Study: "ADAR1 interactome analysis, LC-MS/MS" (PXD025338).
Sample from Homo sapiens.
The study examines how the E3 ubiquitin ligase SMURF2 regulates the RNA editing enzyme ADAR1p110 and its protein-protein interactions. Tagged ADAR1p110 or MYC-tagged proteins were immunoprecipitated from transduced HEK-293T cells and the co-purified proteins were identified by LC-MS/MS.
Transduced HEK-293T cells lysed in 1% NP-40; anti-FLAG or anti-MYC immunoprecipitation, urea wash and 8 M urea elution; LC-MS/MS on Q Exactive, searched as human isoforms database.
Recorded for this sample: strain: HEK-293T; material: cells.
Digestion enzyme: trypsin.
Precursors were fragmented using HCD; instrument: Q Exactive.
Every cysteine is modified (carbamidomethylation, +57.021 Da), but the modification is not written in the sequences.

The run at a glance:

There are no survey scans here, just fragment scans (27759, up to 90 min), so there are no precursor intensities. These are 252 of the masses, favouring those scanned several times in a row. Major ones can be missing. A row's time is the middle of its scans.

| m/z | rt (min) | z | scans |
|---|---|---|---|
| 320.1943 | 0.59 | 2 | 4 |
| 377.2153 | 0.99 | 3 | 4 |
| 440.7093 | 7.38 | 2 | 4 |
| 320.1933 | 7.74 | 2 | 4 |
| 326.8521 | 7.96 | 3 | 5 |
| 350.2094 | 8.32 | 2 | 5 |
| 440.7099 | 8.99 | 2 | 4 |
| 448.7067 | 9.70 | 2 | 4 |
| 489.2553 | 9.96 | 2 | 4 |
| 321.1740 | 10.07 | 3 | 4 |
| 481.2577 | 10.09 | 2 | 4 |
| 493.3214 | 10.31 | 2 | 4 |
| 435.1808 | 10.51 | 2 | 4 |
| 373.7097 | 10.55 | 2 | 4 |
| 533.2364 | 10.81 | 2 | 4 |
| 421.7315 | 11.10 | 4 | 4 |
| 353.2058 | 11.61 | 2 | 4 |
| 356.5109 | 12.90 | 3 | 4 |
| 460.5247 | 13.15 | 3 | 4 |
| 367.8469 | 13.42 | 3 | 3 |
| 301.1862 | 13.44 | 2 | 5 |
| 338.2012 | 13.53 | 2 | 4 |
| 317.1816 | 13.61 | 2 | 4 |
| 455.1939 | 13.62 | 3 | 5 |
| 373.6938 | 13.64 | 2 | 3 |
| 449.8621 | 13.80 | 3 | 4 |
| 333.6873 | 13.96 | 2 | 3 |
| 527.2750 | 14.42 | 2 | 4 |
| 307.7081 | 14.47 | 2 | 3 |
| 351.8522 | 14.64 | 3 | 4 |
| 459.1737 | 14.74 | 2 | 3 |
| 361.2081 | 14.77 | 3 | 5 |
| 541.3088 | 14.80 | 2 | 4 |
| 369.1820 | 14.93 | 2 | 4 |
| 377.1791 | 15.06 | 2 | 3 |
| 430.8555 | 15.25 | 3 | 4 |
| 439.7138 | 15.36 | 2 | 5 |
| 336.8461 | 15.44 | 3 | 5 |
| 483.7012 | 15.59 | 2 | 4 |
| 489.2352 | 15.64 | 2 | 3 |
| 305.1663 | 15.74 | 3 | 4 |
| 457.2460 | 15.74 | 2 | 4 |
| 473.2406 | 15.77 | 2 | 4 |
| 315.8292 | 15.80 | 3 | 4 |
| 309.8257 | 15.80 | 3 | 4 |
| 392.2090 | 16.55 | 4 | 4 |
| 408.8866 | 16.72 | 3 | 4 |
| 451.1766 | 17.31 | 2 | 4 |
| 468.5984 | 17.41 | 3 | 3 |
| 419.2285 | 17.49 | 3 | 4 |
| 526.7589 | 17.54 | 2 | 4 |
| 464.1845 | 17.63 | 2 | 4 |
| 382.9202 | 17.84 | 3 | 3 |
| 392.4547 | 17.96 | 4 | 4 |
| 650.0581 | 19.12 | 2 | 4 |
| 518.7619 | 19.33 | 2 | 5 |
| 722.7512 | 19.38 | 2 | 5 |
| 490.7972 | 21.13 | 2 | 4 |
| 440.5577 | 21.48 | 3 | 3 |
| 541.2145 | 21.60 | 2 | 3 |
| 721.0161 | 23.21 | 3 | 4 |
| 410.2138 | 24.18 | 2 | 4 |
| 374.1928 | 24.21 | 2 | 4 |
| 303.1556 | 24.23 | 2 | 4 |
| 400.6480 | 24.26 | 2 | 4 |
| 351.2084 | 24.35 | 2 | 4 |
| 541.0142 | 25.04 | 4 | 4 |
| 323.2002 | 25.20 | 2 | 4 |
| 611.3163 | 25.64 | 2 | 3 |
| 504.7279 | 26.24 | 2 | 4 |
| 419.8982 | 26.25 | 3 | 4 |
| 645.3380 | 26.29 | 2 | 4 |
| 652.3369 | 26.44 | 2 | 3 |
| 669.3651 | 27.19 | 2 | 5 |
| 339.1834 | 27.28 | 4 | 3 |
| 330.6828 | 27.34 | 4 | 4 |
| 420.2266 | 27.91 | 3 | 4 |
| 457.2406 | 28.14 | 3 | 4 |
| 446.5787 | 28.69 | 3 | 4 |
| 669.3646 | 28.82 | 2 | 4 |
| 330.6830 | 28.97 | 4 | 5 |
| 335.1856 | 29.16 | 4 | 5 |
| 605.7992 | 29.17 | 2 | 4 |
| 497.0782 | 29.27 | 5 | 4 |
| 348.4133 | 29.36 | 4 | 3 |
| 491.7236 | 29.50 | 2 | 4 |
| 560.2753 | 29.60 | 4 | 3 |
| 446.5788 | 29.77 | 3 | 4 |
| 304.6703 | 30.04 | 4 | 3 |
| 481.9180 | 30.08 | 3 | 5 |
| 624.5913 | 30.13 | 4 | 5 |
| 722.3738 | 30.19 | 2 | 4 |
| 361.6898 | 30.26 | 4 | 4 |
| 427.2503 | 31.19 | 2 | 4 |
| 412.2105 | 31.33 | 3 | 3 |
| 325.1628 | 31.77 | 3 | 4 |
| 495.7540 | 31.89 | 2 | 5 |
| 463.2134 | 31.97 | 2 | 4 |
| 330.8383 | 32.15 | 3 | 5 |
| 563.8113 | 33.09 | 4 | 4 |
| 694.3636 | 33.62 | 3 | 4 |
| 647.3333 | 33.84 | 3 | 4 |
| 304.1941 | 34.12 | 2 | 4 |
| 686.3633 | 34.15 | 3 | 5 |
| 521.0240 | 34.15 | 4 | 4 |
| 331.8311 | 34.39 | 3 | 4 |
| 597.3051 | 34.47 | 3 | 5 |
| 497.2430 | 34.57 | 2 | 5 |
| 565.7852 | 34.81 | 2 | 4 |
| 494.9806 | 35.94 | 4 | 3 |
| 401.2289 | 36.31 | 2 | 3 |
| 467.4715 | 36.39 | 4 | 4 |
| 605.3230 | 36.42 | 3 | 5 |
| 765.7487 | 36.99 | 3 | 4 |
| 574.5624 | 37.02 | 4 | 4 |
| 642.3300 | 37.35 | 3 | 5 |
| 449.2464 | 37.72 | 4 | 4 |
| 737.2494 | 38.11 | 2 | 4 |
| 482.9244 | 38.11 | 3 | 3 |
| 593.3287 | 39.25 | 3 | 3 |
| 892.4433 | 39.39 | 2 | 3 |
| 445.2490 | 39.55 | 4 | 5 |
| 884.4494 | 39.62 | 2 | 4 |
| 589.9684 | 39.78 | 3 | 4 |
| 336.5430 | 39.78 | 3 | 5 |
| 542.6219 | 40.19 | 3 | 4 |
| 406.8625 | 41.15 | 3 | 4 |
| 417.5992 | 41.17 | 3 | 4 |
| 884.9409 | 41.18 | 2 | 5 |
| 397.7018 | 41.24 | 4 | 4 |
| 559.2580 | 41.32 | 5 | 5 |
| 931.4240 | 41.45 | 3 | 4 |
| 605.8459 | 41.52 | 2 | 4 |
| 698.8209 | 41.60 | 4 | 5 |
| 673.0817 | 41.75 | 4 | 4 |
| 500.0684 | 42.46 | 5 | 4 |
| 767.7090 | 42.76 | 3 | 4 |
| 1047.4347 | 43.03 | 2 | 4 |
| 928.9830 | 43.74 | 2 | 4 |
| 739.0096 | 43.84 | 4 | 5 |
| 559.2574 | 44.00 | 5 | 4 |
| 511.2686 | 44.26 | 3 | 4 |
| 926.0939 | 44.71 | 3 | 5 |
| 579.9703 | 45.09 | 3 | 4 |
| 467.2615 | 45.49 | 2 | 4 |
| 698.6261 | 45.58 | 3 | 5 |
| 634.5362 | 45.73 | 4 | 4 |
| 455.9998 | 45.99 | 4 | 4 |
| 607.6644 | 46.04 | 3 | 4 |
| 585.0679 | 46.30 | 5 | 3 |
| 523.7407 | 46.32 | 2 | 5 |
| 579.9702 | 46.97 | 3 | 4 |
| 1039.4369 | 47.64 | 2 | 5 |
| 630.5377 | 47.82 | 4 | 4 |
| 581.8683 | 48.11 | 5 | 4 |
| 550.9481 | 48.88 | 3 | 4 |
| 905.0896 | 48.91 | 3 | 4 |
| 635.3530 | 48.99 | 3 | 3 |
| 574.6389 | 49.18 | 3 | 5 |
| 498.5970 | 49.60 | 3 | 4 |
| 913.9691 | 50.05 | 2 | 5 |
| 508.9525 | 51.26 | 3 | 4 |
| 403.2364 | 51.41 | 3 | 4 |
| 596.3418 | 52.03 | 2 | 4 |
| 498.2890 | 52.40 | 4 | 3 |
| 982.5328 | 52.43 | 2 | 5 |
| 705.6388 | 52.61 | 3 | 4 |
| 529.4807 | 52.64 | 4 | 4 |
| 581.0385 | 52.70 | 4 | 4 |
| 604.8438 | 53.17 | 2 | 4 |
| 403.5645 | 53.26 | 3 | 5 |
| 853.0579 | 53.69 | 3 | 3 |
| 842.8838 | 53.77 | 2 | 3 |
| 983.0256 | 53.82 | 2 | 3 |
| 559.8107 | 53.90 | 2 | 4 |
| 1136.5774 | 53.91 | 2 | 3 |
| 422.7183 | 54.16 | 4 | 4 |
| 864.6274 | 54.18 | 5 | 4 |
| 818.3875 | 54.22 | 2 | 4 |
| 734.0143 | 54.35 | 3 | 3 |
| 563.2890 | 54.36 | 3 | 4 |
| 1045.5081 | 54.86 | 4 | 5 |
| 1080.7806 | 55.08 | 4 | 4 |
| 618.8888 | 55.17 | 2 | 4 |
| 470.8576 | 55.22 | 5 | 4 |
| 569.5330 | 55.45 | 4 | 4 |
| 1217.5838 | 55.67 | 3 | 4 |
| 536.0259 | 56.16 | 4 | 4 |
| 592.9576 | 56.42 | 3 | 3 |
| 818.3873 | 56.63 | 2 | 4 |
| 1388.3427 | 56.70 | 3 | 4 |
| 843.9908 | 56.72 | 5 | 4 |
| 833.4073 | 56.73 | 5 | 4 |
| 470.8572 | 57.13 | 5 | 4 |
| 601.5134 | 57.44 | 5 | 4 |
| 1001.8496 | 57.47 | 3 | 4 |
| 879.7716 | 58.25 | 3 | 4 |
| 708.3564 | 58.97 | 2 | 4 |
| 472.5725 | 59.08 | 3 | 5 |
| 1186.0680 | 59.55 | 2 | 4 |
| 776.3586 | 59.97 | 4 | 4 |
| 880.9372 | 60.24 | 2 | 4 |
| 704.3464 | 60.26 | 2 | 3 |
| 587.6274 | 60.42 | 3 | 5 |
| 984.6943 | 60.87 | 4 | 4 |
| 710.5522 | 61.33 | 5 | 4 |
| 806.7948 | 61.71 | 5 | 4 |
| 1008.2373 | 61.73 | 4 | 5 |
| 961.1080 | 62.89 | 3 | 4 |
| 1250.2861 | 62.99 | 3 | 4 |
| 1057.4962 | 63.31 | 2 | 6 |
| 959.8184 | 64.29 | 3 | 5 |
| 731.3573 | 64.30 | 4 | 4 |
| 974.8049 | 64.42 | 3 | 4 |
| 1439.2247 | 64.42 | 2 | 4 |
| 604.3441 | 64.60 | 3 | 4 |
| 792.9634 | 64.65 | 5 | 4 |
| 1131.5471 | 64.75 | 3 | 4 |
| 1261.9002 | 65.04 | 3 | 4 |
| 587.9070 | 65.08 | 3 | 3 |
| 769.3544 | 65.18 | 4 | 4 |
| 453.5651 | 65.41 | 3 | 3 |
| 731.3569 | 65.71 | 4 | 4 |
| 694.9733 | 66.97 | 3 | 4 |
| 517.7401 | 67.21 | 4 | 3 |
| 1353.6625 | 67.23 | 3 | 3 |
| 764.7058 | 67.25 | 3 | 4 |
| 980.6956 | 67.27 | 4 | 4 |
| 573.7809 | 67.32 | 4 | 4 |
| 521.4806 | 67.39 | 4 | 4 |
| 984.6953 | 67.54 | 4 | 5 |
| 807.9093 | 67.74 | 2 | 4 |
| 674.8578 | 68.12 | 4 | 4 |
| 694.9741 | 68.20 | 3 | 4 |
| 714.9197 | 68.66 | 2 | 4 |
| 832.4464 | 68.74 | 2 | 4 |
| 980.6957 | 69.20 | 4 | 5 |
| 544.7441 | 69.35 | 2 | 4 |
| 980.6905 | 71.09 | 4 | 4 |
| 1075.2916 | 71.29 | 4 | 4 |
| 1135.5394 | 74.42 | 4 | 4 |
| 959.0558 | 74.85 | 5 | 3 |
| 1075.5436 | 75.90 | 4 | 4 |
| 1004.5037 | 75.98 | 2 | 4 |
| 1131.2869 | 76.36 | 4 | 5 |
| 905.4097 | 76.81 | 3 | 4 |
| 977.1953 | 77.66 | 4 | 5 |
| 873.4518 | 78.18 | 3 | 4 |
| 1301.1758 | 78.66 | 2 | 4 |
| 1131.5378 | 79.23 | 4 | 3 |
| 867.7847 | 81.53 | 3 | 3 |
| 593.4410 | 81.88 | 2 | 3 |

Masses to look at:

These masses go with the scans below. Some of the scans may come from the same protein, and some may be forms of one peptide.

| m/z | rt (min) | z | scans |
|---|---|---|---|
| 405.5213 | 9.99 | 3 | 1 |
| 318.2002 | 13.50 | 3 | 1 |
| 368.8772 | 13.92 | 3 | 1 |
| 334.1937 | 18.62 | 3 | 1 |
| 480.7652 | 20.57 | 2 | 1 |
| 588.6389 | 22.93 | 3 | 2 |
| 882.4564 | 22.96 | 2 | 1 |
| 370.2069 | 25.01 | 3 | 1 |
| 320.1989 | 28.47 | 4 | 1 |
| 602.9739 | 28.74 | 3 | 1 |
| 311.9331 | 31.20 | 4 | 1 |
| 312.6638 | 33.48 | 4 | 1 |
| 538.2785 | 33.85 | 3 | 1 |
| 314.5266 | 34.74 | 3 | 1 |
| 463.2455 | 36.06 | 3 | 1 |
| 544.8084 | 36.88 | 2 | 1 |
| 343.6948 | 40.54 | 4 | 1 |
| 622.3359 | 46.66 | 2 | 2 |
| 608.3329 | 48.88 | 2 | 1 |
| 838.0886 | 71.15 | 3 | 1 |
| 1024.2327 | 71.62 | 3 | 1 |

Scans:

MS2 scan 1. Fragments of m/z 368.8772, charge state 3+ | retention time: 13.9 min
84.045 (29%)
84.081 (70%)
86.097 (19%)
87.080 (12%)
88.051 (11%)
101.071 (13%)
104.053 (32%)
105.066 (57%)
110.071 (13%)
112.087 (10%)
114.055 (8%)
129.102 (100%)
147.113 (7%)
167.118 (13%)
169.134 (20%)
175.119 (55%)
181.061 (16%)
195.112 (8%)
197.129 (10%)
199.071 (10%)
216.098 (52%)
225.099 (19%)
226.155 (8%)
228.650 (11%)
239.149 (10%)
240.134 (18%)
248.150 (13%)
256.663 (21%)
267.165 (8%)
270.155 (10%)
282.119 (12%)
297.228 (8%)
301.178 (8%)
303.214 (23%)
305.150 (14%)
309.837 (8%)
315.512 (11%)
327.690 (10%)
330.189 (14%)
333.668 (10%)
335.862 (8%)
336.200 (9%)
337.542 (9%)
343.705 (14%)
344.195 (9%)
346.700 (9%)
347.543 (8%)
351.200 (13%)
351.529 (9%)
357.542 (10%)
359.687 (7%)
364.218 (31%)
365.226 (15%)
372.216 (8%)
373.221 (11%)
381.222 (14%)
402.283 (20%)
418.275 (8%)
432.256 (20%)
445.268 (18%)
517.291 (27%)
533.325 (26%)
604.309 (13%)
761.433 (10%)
Fragment ions: nothing assigned
Suggested sequence: no peptide assigned

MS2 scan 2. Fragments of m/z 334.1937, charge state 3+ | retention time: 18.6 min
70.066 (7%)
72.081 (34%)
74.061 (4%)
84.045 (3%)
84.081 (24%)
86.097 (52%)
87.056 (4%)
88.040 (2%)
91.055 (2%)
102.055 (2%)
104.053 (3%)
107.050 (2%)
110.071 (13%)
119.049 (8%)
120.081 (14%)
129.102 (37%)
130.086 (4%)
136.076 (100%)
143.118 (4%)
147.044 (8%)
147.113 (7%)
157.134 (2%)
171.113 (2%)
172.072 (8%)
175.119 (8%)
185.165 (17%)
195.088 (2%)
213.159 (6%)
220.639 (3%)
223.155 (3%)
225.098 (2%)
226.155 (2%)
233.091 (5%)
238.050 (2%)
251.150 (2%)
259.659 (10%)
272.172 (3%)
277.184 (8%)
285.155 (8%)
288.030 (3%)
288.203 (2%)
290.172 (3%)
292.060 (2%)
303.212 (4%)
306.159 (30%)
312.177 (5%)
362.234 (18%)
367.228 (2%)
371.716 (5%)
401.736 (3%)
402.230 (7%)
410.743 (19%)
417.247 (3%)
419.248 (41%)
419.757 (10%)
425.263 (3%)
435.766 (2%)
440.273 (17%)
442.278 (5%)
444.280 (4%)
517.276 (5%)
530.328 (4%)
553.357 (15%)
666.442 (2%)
Fragment ions: 147.11 y1 +K; 74.06 y1++; 303.21 y2 +R; 440.27 y3 +H; 220.64 y3++; 553.36 y4 +I; 277.18 y4++; 666.44 y5 +L; 362.23 y6++ +G; 419.25 y7++ +N; 129.10 y1-H2O; 130.09 y1-NH3; 410.74 y7-NH3++; 143.12 GL-CO internal; 171.11 GL internal; 172.07 NG internal; 223.16 IH-CO internal; 251.15 IH internal; 285.16 NGL internal; 84.08 immonium K-NH3; 86.10 immonium L/I; 87.06 immonium N; 110.07 immonium H; 136.08 immonium Y
Suggested sequence: YNGLIHRK (confident, 99%)

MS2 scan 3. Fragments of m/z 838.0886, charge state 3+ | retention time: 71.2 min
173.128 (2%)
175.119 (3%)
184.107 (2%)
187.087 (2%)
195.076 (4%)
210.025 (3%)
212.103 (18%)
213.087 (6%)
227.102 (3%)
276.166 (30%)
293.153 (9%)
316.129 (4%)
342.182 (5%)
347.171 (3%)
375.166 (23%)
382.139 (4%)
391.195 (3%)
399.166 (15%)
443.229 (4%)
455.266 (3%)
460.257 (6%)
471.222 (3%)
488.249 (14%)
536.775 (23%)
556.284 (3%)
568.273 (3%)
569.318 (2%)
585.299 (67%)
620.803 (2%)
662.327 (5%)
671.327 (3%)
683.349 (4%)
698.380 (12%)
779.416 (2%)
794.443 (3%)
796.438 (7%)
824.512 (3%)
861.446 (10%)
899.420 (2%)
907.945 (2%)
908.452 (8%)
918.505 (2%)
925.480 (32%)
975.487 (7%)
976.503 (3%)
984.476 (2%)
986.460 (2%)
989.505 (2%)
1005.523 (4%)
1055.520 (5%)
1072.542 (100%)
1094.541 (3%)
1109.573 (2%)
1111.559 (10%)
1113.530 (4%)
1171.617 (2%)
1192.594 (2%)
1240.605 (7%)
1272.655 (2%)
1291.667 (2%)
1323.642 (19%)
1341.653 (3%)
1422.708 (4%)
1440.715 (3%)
Fragment ions: 175.12 y1 +R; 276.17 y2 +T; 391.20 y3 +D; 488.25 y4 +P; 585.30 y5 +P; 293.15 y5++; 698.38 y6 +L; 861.45 y7 +Y; 975.49 y8 +N; 1072.54 y9 +P; 536.78 y9++; 1171.62 y10 +V; 1272.66 y11 +T; 342.18 b3 +MPI; 455.27 b4 +I; 569.32 b5 +N; 683.35 b6 +N; 796.44 b7 +L; 925.48 b8 +E; 1111.56 b9 +W; 1240.61 b10 +E; 1341.65 b11 +T; 1440.72 b12 +V; 471.22 y4-NH3; 568.27 y5-NH3; 1055.52 y9-NH3; 779.42 b7-NH3; 908.45 b8-NH3; 1094.54 b9-NH3; 1323.64 b11-H2O; 1422.71 b12-H2O; 184.11 PN-CO internal; 212.10 PN internal; 213.09 PD internal; 316.13 EW internal; 375.17 PNY internal
Suggested sequence: MPIINNLEWETVPNYLPPDTR (confident, 98%)

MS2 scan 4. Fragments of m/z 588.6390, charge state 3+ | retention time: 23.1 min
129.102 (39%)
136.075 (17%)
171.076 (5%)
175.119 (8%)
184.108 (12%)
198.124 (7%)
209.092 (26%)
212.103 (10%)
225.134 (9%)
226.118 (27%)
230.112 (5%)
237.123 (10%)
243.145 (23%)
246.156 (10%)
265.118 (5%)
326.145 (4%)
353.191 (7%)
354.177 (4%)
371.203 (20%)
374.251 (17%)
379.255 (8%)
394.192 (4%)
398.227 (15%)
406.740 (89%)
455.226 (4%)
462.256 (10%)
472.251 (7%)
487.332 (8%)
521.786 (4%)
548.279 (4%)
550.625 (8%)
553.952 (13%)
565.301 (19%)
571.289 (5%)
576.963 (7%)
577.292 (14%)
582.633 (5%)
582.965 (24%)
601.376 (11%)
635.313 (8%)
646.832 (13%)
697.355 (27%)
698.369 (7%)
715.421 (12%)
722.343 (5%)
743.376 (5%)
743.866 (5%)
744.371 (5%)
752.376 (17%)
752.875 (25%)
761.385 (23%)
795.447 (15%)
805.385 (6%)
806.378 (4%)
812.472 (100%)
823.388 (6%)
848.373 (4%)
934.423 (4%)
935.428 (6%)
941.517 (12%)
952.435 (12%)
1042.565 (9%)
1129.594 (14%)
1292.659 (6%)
Fragment ions: 175.12 y1 +R; 246.16 y2 +A; 374.25 y3 +K; 487.33 y4 +L; 601.38 y5 +N; 715.42 y6 +N; 812.47 y7 +P; 406.74 y7++; 941.52 y8 +E; 1042.57 y9 +T; 521.79 y9++; 1129.59 y10 +S; 565.30 y10++; 1292.66 y11 +Y; 646.83 y11++; 697.36 y12++ +T; 761.39 y13++ +Q; 550.63 y14+++ +K; 243.15 b2 +NK; 371.20 b3 +Q; 472.25 b4 +T; 635.31 b5 +Y; 722.34 b6 +S; 823.39 b7 +T; 952.44 b8 +E; 795.45 y7-NH3; 398.23 y7-NH3++; 462.26 y8-H2O++; 752.38 y13-H2O++; 752.88 y13-NH3++; 225.13 b2-H2O; 226.12 b2-NH3; 353.19 b3-H2O; 354.18 b3-NH3; 455.23 b4-NH3; 805.39 b7-H2O; 934.42 b8-H2O; 582.63 precursor-H2O+++; 582.97 precursor-NH3+++; 184.11 PN-CO internal; 212.10 PN internal; 230.11 QT internal; 237.12 TY-CO internal; 265.12 TY internal; 326.15 PNN internal; 136.08 immonium Y
Suggested sequence: NKQTYSTEPNNLKAR (confident, 99%)

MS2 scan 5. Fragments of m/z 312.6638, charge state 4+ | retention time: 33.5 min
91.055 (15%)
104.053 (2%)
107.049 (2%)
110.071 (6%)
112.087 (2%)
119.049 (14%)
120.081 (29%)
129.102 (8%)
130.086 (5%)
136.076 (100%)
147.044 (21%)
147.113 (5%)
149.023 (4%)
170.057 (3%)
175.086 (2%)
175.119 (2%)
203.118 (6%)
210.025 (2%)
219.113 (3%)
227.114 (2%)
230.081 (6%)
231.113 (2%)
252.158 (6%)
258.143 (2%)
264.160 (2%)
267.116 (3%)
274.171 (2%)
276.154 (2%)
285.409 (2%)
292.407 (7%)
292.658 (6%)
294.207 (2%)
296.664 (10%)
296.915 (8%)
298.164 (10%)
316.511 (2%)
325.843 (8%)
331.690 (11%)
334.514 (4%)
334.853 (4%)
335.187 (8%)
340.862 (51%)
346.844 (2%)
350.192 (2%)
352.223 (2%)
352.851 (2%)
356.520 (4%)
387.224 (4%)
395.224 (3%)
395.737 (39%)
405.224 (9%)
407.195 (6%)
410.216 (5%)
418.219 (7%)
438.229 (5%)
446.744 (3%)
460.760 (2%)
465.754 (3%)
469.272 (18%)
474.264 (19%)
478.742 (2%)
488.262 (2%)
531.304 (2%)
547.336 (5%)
Fragment ions: 147.11 y1 +K; 547.34 y4 +PFR; 274.17 y4++; 352.22 y5++ +R; 395.74 y6++ +S; 264.16 y6+++; 469.27 y7++ +F; 129.10 y1-H2O; 130.09 y1-NH3; 387.22 y6-NH3++; 460.76 y7-NH3++; 296.66 precursor-CH4SO++++; 488.26 FSRP internal; 104.05 immonium M; 112.09 immonium R-NH3; 120.08 immonium F; 136.08 immonium Y; 296.92 precursor-CH4SO++++ M+1
Suggested sequence: YM(ox)FSRPFRK (confident, 98%)

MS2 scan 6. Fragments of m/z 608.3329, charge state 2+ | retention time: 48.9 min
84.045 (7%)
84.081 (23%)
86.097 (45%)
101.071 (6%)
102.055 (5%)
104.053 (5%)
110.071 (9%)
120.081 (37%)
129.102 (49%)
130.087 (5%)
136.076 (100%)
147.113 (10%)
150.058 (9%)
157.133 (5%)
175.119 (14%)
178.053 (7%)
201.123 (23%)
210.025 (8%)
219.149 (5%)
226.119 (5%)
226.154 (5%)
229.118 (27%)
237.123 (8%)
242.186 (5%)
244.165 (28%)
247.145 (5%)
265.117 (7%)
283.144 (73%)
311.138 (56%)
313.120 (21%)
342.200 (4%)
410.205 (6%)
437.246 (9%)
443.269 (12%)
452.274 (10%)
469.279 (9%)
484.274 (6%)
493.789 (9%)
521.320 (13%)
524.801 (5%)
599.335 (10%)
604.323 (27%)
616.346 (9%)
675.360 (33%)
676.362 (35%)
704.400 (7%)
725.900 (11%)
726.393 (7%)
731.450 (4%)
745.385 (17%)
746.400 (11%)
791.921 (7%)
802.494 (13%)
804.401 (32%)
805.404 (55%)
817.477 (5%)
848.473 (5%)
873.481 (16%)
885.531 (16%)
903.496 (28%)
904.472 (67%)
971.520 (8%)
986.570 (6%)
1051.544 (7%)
Fragment ions: 150.06 y1 +M; 313.12 y2 +Y; 521.32 b5; 731.45 b7 +PL; 802.49 b8 +A; 452.27 b9++ +T; 885.53 b9-H2O; 443.27 b9-H2O++; 524.80 b10-H2O++; 84.08 immonium K-NH3; 86.10 immonium L/I; 104.05 immonium M; 110.07 immonium H; 136.08 immonium Y
Suggested sequence: KHGVVPLATYM (leaning, 80%)

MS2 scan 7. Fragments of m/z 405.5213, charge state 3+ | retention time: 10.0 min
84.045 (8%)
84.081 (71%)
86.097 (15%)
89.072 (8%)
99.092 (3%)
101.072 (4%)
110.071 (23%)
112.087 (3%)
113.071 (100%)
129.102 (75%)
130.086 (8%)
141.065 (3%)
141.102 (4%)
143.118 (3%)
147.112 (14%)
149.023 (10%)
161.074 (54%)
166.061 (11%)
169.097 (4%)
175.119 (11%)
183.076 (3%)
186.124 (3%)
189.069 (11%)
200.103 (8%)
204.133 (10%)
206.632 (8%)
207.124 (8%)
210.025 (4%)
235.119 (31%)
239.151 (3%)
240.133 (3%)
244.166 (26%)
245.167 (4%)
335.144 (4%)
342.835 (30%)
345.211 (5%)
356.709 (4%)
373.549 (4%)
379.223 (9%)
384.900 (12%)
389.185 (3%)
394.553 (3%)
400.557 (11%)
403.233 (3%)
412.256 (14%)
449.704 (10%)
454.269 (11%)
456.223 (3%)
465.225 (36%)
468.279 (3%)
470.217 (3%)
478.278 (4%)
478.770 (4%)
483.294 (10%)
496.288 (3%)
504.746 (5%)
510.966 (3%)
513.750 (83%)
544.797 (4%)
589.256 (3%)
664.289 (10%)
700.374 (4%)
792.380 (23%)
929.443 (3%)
Fragment ions: 147.11 y1 +K; 204.13 y2 +G; 664.29 y5 +CYH; 792.38 y6 +K; 929.44 y7 +H; 465.23 y7++; 513.75 y8++ +P; 342.84 y8+++; 189.07 b2 +GM; 129.10 y1-H2O; 130.09 y1-NH3; 186.12 y2-H2O; 161.07 a2; 589.26 HKCY internal; 84.08 immonium K-NH3; 110.07 immonium H
Suggested sequence: GMPHKCYHGK (fairly confident, 90%)

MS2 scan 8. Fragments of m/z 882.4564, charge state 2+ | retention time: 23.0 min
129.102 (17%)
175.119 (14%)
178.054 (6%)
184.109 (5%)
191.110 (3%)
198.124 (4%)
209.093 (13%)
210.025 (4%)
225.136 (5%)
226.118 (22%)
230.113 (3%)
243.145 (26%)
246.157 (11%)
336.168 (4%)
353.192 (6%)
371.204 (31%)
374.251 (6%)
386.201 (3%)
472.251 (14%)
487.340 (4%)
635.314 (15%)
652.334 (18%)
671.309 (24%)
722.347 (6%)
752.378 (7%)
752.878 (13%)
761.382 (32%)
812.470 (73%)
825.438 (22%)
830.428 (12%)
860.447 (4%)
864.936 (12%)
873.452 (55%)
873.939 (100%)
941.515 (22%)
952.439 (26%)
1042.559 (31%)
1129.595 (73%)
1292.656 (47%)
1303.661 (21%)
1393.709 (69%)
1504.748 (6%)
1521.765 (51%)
Same neutral mass as scan 4, in a different charge state and at about the same time. Shared peaks include that scan's y3, y4, y7, y8, y9, y10, y11 and y13++.
Fragment ions: 175.12 y1 +R; 246.16 y2 +A; 374.25 y3 +K; 487.34 y4 +L; 812.47 y7 +PNN; 941.52 y8 +E; 1042.56 y9 +T; 1129.60 y10 +S; 1292.66 y11 +Y; 1393.71 y12 +T; 1521.77 y13 +Q; 761.38 y13++; 825.44 y14++ +K; 243.15 b2 +NK; 371.20 b3 +Q; 472.25 b4 +T; 635.31 b5 +Y; 722.35 b6 +S; 952.44 b8 +TE; 1504.75 y13-NH3; 752.38 y13-H2O++; 752.88 y13-NH3++; 225.14 b2-H2O; 226.12 b2-NH3; 353.19 b3-H2O; 873.45 precursor-H2O++; 873.94 precursor-NH3++; 230.11 QT internal
Suggested sequence: NKQTYSTEPNNLKAR (confident, 99%)

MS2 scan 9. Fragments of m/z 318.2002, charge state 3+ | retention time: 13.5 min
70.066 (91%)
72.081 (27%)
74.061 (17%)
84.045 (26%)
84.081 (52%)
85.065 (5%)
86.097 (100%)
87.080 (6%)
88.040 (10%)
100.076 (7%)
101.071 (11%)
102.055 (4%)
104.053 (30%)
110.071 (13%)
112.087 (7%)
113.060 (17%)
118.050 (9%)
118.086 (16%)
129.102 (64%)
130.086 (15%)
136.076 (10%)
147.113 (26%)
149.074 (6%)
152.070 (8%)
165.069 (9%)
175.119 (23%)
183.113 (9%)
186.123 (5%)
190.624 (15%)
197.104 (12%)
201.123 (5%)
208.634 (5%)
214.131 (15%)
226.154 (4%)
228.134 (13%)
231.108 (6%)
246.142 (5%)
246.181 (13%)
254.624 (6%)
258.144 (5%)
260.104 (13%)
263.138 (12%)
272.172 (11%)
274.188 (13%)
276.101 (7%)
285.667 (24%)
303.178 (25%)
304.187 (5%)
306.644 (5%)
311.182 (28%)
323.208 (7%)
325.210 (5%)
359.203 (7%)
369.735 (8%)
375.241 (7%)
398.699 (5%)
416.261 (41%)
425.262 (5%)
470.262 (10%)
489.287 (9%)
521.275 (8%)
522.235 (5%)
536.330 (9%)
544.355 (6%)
Fragment ions: 175.12 y1 +R; 303.18 y2 +Q; 416.26 y3 +L; 208.63 y3++; 544.36 y4 +K; 369.74 y6++ +PP; 214.13 b2 +GR; 311.18 b3 +P; 536.33 b5 +PK; 325.21 b6++ +L; 197.10 b2-NH3; 323.21 PPK internal; 70.07 immonium P; 84.05 immonium Q-NH3; 84.08 immonium K-NH3; 86.10 immonium L/I; 101.07 immonium Q; 112.09 immonium R-NH3
Suggested sequence: GRPPKLQR at M+1 (confident, 99%)

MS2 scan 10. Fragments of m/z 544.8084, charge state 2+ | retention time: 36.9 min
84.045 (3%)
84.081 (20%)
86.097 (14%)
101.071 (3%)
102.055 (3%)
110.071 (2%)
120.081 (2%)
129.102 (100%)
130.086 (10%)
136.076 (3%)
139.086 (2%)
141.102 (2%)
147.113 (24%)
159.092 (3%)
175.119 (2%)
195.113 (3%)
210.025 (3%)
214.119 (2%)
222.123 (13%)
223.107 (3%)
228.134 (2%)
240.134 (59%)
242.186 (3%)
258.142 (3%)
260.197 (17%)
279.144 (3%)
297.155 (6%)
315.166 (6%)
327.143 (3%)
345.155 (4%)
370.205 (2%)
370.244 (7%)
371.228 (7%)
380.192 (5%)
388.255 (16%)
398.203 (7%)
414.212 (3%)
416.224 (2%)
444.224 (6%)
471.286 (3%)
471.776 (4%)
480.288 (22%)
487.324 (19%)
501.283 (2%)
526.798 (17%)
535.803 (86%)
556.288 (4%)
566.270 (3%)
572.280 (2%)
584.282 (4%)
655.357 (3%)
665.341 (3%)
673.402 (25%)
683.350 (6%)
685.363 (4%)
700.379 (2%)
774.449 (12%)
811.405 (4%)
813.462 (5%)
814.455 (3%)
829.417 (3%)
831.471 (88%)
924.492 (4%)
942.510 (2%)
Fragment ions: 147.11 y1 +K; 260.20 y2 +L; 388.26 y3 +Q; 487.32 y4 +V; 673.40 y5 +W; 774.45 y6 +T; 831.47 y7 +G; 480.29 y8++ +K; 258.14 b2 +EK; 315.17 b3 +G; 829.42 b7; 942.51 b8 +L; 129.10 y1-H2O; 130.09 y1-NH3; 242.19 y2-H2O; 370.24 y3-H2O; 371.23 y3-NH3; 813.46 y7-H2O; 471.29 y8-H2O++; 471.78 y8-NH3++; 240.13 b2-H2O; 297.16 b3-H2O; 398.20 b4-H2O; 584.28 b5-H2O; 683.35 b6-H2O; 811.41 b7-H2O; 924.49 b8-H2O; 102.06 a1; 535.80 precursor-H2O++; 228.13 VQ internal; 327.14 GTW-H2O internal; 345.16 GTW internal; 414.21 WVQ internal; 444.22 GTWV internal; 84.05 immonium E-H2O; 84.08 immonium K-NH3; 86.10 immonium L/I; 101.07 immonium Q; 159.09 immonium W
Suggested sequence: EKGTWVQLK (confident, 99%)

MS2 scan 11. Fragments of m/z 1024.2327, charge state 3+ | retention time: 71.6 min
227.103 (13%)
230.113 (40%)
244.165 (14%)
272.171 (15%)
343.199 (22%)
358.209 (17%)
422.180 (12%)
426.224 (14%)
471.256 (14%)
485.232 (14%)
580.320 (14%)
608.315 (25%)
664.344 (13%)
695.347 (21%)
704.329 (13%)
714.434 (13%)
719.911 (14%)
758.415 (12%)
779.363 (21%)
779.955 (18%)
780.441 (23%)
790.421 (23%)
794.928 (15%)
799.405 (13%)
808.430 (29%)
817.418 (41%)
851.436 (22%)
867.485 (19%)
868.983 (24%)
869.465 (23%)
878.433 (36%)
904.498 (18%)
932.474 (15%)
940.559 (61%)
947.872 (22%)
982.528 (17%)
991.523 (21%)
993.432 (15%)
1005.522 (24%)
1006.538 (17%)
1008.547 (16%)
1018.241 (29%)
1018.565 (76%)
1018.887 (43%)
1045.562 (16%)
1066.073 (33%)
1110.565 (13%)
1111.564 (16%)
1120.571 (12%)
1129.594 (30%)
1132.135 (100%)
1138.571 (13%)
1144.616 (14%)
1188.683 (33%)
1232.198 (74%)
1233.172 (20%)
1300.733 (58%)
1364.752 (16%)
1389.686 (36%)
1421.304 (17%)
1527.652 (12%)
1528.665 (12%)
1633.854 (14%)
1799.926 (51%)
Fragment ions: 940.56 y9; 719.91 y13++; 1132.14 y20++; 1188.68 y21++ +L; 1232.20 y22++ +S; 1300.73 y23++ +H; 1364.75 y24++ +Q; 1421.30 y25++ +L; 230.11 b2 +TQ; 343.20 b3 +L; 471.26 b4 +Q; 608.32 b5 +H; 695.35 b6 +S; 808.43 b7 +L; 1018.57 b9 +PL; 1008.55 b17++; 1066.07 b18++ +D; 790.42 b7-H2O; 580.32 a5; 780.44 a7; 1018.24 precursor-H2O+++
Suggested sequence: TQLQHSLPLLLICDNLRDPGNLGTILR (fairly confident, 90%)

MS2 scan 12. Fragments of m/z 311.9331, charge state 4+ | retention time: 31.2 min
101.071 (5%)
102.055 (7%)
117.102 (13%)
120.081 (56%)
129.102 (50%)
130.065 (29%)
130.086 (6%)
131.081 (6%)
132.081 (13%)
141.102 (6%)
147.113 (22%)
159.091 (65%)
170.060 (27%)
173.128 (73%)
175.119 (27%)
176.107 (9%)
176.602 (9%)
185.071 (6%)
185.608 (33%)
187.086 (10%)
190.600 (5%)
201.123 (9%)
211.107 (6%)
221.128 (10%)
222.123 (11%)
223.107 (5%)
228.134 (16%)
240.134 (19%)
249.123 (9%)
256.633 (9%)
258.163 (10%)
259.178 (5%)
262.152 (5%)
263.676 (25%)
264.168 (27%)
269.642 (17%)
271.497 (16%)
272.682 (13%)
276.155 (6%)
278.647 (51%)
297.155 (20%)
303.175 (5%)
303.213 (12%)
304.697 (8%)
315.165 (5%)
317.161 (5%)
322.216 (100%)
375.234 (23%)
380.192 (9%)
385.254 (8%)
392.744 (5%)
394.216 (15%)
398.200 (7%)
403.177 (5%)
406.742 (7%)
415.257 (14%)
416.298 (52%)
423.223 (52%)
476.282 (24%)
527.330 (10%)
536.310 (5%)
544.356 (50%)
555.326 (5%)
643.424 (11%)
Relative to scan 10, the neutral mass is about 156.10 Da heavier. Shared peaks include scan 10's b3. Shifted by that mass: that scan's y1 to 303.21 (y2 here), y2 to 416.30 (y3 here), y3 to 544.36 (y4 here), y4 to 643.42 (y5 here).
Fragment ions: 175.12 y1 +R; 303.21 y2 +K; 416.30 y3 +L; 544.36 y4 +Q; 272.68 y4++; 643.42 y5 +V; 322.22 y5++; 415.26 y6++ +W; 315.17 b3 +EKG; 527.33 y4-NH3; 264.17 y4-NH3++; 406.74 y6-NH3++; 240.13 b2-H2O; 297.16 b3-H2O; 398.20 b4-H2O; 102.06 a1; 101.07 immonium Q; 159.09 immonium W
Suggested sequence: EKGTWVQLKR (confident, 99%)

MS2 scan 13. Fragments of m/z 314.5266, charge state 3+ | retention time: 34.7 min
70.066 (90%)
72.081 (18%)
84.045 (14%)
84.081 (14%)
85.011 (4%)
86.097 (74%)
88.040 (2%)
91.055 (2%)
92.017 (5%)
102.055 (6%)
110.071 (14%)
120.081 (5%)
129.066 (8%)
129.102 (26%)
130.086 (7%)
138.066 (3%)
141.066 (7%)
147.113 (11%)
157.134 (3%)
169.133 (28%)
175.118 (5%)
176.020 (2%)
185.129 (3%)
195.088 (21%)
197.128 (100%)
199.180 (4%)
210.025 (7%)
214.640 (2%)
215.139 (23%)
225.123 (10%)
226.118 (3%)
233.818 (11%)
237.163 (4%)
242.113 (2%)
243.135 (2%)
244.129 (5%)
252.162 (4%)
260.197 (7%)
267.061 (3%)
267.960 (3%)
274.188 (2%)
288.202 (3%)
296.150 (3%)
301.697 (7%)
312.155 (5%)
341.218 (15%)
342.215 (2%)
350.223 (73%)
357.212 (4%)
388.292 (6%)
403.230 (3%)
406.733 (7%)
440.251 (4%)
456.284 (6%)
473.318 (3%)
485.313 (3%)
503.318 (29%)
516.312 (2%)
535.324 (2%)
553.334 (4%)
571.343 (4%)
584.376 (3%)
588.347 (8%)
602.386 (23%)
Fragment ions: 147.11 y1 +K; 260.20 y2 +L; 388.29 y3 +K; 503.32 y4 +D; 252.16 y4++; 602.39 y5 +V; 301.70 y5++; 350.22 y6++ +P; 233.82 y6+++; 243.14 b2 +EL; 129.10 y1-H2O; 130.09 y1-NH3; 485.31 y4-H2O; 584.38 y5-H2O; 341.22 y6-H2O++; 225.12 b2-H2O; 102.06 a1; 215.14 a2; 169.13 PV-CO internal; 197.13 PV internal; 244.13 DK internal; 312.16 PVD internal; 357.21 DKL internal; 440.25 PVDK internal; 456.28 VDKL internal; 553.33 PVDKL internal; 70.07 immonium P; 72.08 immonium V; 84.05 immonium E-H2O; 84.08 immonium K-NH3; 86.10 immonium L/I; 88.04 immonium D
Suggested sequence: ELPVDKLK (confident, 99%)

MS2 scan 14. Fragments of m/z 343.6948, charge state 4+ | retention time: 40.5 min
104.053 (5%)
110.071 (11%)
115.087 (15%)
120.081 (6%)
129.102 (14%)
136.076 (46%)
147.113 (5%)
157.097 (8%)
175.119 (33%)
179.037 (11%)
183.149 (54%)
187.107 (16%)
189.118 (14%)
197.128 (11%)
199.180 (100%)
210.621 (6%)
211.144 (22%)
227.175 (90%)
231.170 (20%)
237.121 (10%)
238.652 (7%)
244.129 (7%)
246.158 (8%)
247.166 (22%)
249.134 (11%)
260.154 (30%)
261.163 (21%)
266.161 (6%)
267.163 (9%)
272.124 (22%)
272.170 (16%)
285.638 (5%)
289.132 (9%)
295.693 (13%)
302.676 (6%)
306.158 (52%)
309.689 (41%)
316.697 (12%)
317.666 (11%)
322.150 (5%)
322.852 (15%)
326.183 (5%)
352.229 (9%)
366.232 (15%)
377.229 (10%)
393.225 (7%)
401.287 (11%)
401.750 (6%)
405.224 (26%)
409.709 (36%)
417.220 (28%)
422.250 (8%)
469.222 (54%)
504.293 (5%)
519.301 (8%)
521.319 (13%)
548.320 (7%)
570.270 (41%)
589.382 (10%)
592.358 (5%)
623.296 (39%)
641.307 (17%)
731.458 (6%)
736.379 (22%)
Fragment ions: 175.12 y1 +R; 306.16 y2 +M; 469.22 y3 +Y; 570.27 y4 +T; 285.64 y4++; 641.31 y5 +A; 266.16 b2 +KH; 422.25 b4 +GV; 521.32 b5 +V; 261.16 b5++; 309.69 b6++ +P; 731.46 b7 +L; 366.23 b7++; 401.75 b8++ +A; 289.13 y2-NH3; 623.30 y5-H2O; 736.38 y6-H2O; 417.22 y7-H2O++; 249.13 b2-NH3; 405.22 b4-NH3; 504.29 b5-NH3; 129.10 GV-CO internal; 157.10 GV internal; 183.15 PL-CO internal; 197.13 VP internal; 211.14 PL internal; 393.23 HGVV internal; 104.05 immonium M; 110.07 immonium H; 136.08 immonium Y
Suggested sequence: KHGVVPLATYMR (confident, 99%)

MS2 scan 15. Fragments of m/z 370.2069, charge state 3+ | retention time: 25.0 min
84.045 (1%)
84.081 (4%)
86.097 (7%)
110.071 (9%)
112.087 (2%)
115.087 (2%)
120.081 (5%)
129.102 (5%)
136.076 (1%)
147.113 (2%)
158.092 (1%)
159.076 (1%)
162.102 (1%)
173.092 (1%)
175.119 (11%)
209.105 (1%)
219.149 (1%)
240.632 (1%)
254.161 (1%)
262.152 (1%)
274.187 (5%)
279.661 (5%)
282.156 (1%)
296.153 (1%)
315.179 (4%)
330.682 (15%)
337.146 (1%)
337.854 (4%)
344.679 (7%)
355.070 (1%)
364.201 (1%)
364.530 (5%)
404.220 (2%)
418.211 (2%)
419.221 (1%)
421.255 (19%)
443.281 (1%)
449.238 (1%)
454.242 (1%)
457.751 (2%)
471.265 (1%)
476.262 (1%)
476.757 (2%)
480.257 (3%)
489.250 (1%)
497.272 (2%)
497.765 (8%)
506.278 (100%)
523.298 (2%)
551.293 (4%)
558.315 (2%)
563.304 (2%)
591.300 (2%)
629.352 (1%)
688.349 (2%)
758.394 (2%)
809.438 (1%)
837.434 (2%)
Fragment ions: 175.12 y1 +R; 274.19 y2 +V; 421.26 y3 +F; 558.32 y4 +H; 279.66 y4++; 629.35 y5 +A; 315.18 y5++; 758.39 y6 +E; 457.75 y7++ +R; 506.28 y8++ +P; 337.85 y8+++; 480.26 b4; 240.63 b4++; 551.29 b5 +A; 688.35 b6 +H; 344.68 b6++; 418.21 b7++ +F; 158.09 y1-NH3; 449.24 y7-NH3++; 497.27 y8-H2O++; 497.77 y8-NH3++; 523.30 a5; 364.20 precursor-H2O+++; 364.53 precursor-NH3+++; 209.11 AH internal; 254.16 PR internal; 454.24 PREA internal; 591.30 PREAH internal; 84.05 immonium E-H2O; 110.07 immonium H; 112.09 immonium R-NH3; 120.08 immonium F
Suggested sequence: PPREAHFVR (confident, 99%)

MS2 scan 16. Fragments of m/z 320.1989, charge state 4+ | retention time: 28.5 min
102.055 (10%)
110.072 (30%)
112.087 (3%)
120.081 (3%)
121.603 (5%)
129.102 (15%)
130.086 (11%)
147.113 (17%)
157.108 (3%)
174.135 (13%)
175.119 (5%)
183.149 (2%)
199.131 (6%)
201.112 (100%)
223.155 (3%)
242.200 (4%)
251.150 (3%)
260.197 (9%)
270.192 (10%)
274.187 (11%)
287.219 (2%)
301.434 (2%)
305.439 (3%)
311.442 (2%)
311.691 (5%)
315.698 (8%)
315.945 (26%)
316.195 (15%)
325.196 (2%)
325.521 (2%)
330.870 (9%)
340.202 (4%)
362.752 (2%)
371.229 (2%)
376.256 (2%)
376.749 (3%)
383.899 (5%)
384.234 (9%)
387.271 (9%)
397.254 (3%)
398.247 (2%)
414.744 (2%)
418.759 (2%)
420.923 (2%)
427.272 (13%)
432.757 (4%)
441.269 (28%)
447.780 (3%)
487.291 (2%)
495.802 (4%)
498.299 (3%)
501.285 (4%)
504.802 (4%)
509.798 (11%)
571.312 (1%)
Fragment ions: 147.11 y1 +K; 260.20 y2 +I; 397.25 y3 +H; 199.13 y3++; 398.25 y6++ +RIE; 447.78 y7++ +V; 504.80 y8++ +N; 270.19 b2 +RI; 384.23 b3 +N; 376.75 b6++ +VRI; 441.27 b7++ +E; 509.80 b8++ +H; 340.20 b8+++; 129.10 y1-H2O; 130.09 y1-NH3; 311.69 b5-NH3++; 432.76 b7-NH3++; 501.29 b8-NH3++; 242.20 a2; 315.70 precursor-H2O++++; 315.95 precursor-NH3++++; 223.16 HI-CO internal; 251.15 HI internal; 102.06 immonium E; 110.07 immonium H; 112.09 immonium R-NH3; 316.20 precursor-NH3++++ M+1
Suggested sequence: RINVRIEHIK (fairly confident, 90%)

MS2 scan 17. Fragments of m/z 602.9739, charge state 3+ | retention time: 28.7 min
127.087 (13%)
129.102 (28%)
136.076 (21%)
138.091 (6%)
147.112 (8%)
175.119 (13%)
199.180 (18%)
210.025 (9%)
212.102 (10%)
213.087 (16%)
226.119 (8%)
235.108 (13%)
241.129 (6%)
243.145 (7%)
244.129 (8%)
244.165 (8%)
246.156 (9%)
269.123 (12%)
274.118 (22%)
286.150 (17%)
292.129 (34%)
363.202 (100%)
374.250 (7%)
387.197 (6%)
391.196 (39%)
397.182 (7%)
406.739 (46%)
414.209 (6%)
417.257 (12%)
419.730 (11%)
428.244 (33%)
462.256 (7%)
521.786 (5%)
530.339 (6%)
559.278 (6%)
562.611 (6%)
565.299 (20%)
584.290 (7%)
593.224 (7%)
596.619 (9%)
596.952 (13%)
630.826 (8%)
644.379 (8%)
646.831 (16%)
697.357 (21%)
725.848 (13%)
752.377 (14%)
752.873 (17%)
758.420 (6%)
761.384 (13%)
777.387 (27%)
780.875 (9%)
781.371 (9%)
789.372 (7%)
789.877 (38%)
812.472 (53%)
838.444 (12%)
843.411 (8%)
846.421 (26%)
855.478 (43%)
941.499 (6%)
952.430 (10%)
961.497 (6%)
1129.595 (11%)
Against scan 8, the neutral mass is about 43.00 Da heavier. Shared peaks include scan 8's y1, y2, y3, y7, y10 and y13++. Moved by the same mass: that scan's b2 to 286.15, b3 to 414.21.
Fragment ions: 175.12 y1 +R; 246.16 y2 +A; 374.25 y3 +K; 812.47 y7; 406.74 y7++; 521.79 y9++ +TE; 1129.60 y10 +S; 565.30 y10++; 646.83 y11++ +Y; 697.36 y12++ +T; 761.38 y13++ +Q; 286.15 b2 +NK(carb); 414.21 b3 +Q; 462.26 y8-H2O++; 752.38 y13-H2O++; 752.87 y13-NH3++; 269.12 b2-NH3; 397.18 b3-NH3; 136.08 immonium Y
Suggested sequence: NK(carb)QTYSTEPNNLKAR (leaning, 65%) / (carb)-NKQTYSTEPNNLKAR (doubtful, 20%)
The doubt is over which residue is modified.

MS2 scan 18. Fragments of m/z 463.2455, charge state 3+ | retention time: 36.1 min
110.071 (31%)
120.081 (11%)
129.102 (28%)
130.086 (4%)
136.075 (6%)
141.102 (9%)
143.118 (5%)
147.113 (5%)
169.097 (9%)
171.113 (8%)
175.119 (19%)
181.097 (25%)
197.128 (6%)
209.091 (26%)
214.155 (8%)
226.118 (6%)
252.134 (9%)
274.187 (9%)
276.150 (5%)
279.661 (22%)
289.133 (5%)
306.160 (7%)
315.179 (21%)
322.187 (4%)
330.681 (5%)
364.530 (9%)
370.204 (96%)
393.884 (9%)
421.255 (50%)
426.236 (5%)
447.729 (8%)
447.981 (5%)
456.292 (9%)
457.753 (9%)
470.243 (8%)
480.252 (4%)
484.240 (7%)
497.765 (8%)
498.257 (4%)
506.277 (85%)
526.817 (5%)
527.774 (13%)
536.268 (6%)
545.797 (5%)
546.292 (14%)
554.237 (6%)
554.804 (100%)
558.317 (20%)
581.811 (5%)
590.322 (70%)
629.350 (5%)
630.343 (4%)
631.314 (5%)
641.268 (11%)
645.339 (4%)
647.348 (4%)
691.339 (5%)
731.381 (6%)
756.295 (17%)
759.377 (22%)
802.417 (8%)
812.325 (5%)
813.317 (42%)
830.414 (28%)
Relative to scan 15, the neutral mass is about 279.12 Da heavier. Shared peaks include scan 15's y2, y3, y4, y4++, y5, y5++, y7++ and y8++. Shifted by that mass, divided by the ion's charge: that scan's b4 to 759.38 (b7 here), b5 to 830.41 (b8 here), b6++ to 484.24 (b9++ here).
Fragment ions: 175.12 y1 +R; 274.19 y2 +V; 421.26 y3 +F; 558.32 y4 +H; 279.66 y4++; 629.35 y5 +A; 315.18 y5++; 457.75 y7++ +RE; 506.28 y8++ +P; 554.80 y9++ +P; 370.20 y9+++; 590.32 y10++ +A; 393.88 y10+++; 426.24 y11+++ +P; 209.09 b2 +(pyro)-QP; 759.38 b7; 830.41 b8 +A; 484.24 b9++ +H; 497.77 y8-NH3++; 545.80 y9-H2O++; 546.29 y9-NH3++; 581.81 y10-NH3++; 181.10 a2; 252.13 a3; 731.38 a7; 802.42 a8; 141.10 PA-CO internal; 169.10 PA internal; 110.07 immonium H; 120.08 immonium F
Suggested sequence: (pyro)-QPAPPREAHFVR (confident, 99%)

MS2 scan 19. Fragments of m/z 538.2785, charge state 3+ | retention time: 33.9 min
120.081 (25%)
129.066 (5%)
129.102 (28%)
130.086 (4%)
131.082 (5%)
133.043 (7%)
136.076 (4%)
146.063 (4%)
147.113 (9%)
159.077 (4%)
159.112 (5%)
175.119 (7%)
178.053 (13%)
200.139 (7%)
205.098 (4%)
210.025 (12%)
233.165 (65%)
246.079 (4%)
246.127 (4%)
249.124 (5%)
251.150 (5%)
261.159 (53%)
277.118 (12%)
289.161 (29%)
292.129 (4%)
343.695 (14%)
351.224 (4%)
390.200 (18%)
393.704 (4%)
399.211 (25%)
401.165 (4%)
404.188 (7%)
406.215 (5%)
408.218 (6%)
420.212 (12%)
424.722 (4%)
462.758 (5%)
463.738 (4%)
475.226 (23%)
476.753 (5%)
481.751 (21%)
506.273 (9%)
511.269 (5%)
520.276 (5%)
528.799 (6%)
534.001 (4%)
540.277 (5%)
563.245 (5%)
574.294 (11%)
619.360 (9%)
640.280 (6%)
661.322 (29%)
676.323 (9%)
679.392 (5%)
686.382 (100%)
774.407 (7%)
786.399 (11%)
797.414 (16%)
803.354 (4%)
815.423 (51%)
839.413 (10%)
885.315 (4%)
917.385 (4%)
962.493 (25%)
Fragment ions: 175.12 y1 +R; 289.16 y2 +N; 404.19 y3 +N(deam); 475.23 y4 +A; 574.29 y5 +V; 661.32 y6 +S; 774.41 y7 +I; 679.39 b7; 839.41 b8 +C; 420.21 b8++; 476.75 b9++ +I; 520.28 b10++ +S; 506.27 b5-NH3; 511.27 b10-H2O++; 133.04 immonium C(cam)
Suggested sequence: SGKHIGVCISVAN(deam)NR (fairly confident, 90%) / SGKHIGVCISVANN(deam)R (doubtful, 5%)
The doubt is over which residue is modified.

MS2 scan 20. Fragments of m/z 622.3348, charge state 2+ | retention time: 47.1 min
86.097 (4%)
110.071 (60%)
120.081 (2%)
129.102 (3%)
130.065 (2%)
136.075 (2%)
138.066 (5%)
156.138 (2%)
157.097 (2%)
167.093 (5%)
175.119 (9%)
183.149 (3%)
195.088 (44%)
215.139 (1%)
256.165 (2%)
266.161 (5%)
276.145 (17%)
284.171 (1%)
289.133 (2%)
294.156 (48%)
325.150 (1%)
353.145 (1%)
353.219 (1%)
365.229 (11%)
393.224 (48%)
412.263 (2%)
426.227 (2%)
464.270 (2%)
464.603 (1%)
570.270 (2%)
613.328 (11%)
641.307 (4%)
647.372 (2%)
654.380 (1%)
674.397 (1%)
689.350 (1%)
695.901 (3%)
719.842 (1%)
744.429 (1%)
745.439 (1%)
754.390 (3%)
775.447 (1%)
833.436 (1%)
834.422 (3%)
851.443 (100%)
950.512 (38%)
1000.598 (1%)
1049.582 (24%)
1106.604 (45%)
Against scan 14, this peptide measures about 128.10 Da lighter. Recurring here: that scan's y1, y4 and y5. Shifted by that mass: scan 14's b4 to 294.16 (b3 here), b5 to 393.22 (b4 here).
Fragment ions: 175.12 y1 +R; 570.27 y4 +TYM; 641.31 y5 +A; 754.39 y6 +L; 851.44 y7 +P; 426.23 y7++; 950.51 y8 +V; 1049.58 y9 +V; 1106.60 y10 +G; 195.09 b2 +HG; 294.16 b3 +V; 393.22 b4 +V; 674.40 b7 +PLA; 775.45 b8 +T; 289.13 y2-NH3; 833.44 y7-H2O; 834.42 y7-NH3; 276.15 b3-H2O; 167.09 a2; 266.16 a3; 365.23 a4; 613.33 precursor-H2O++; 129.10 GV-CO internal; 157.10 GV internal; 256.17 GVV internal; 353.22 GVVP internal; 86.10 immonium L/I; 110.07 immonium H; 136.08 immonium Y
Suggested sequence: HGVVPLATYMR (confident, 99%)

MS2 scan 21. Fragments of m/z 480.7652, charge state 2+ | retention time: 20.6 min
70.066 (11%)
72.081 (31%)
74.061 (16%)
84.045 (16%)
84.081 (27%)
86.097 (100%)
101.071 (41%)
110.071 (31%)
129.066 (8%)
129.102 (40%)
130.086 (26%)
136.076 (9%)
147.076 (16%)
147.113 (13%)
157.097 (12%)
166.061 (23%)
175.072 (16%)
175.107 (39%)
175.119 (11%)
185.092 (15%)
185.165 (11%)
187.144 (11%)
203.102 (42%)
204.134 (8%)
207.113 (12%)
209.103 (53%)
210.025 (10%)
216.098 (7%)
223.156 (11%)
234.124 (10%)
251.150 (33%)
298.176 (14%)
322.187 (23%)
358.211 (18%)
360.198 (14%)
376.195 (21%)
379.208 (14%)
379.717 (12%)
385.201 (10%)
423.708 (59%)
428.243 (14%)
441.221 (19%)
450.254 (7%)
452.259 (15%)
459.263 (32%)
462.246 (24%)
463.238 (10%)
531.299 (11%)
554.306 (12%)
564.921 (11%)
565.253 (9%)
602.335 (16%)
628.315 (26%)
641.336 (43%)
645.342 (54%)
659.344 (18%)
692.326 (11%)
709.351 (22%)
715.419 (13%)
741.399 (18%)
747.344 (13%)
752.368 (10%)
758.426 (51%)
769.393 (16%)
Fragment ions: 175.12 y1 +R; 360.20 y3 +NA; 531.30 y4 +K(carb); 645.34 y5 +N; 758.43 y6 +I; 379.72 y6++; 203.10 b2 +TT; 628.32 y5-NH3; 741.40 y6-NH3; 185.09 b2-H2O; 298.18 b3-H2O; 74.06 a1; 175.11 a2; 86.10 immonium L/I
Suggested sequence: TTINK(carb)NAR (fairly confident, 90%)

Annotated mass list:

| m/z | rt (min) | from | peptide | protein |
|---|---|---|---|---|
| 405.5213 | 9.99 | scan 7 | GMPHKCYHGK | RPL21 |
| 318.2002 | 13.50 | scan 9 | GRPPKLQR at M+1 | CMAS |
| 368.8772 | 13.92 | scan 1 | not assigned | - |
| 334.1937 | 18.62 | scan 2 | YNGLIHRK | RPL28 |
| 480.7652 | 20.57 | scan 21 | TTINK(carb)NAR | RPL28 |
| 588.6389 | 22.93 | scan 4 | NKQTYSTEPNNLKAR | RPL28 |
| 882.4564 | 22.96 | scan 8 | NKQTYSTEPNNLKAR | RPL28 |
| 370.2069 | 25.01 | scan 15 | PPREAHFVR | RPL21 |
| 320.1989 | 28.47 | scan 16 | RINVRIEHIK | RPL21 |
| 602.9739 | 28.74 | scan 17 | NK(carb)QTYSTEPNNLKAR (site uncertain) | RPL28 |
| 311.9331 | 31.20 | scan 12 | EKGTWVQLKR | RPL21 |
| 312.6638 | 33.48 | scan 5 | YM(ox)FSRPFRK | RPL21 |
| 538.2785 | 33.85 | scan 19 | SGKHIGVCISVAN(deam)NR (site uncertain) | SYNCRIP |
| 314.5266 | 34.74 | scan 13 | ELPVDKLK | MRM3 |
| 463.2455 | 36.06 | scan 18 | (pyro)-QPAPPREAHFVR | RPL21 |
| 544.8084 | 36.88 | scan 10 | EKGTWVQLK | RPL21 |
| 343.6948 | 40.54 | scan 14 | KHGVVPLATYMR | RPL21 |
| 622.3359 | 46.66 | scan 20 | HGVVPLATYMR | RPL21 |
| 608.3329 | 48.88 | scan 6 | KHGVVPLATYM (uncertain) | RPL21, if the peptide is right |
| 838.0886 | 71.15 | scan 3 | MPIINNLEWETVPNYLPPDTR | MRM3 |
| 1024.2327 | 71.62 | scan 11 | TQLQHSLPLLLICDNLRDPGNLGTILR | MRM3 |

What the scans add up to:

- Scans 2, 4, 8, 17 and 21: 3 peptides of Large ribosomal subunit protein eL28 (RPL28, P46779). These scans cover residues 21-35, 40-47 and 80-87 of its 137 residues.
- Scans 3, 11 and 13: 3 peptides of rRNA methyltransferase 3, mitochondrial (MRM3, Q9HC36). These scans cover residues 154-161, 202-228 and 263-283 of its 420 residues.
- Scans 5, 7, 10, 12, 14, 15, 16, 18 and 20: 9 peptides of Large ribosomal subunit protein eL21 (RPL21, P46778). These scans cover residues 13-32, 51-60, 88-97 and 121-142 of its 160 residues. Scan 6 may belong here too.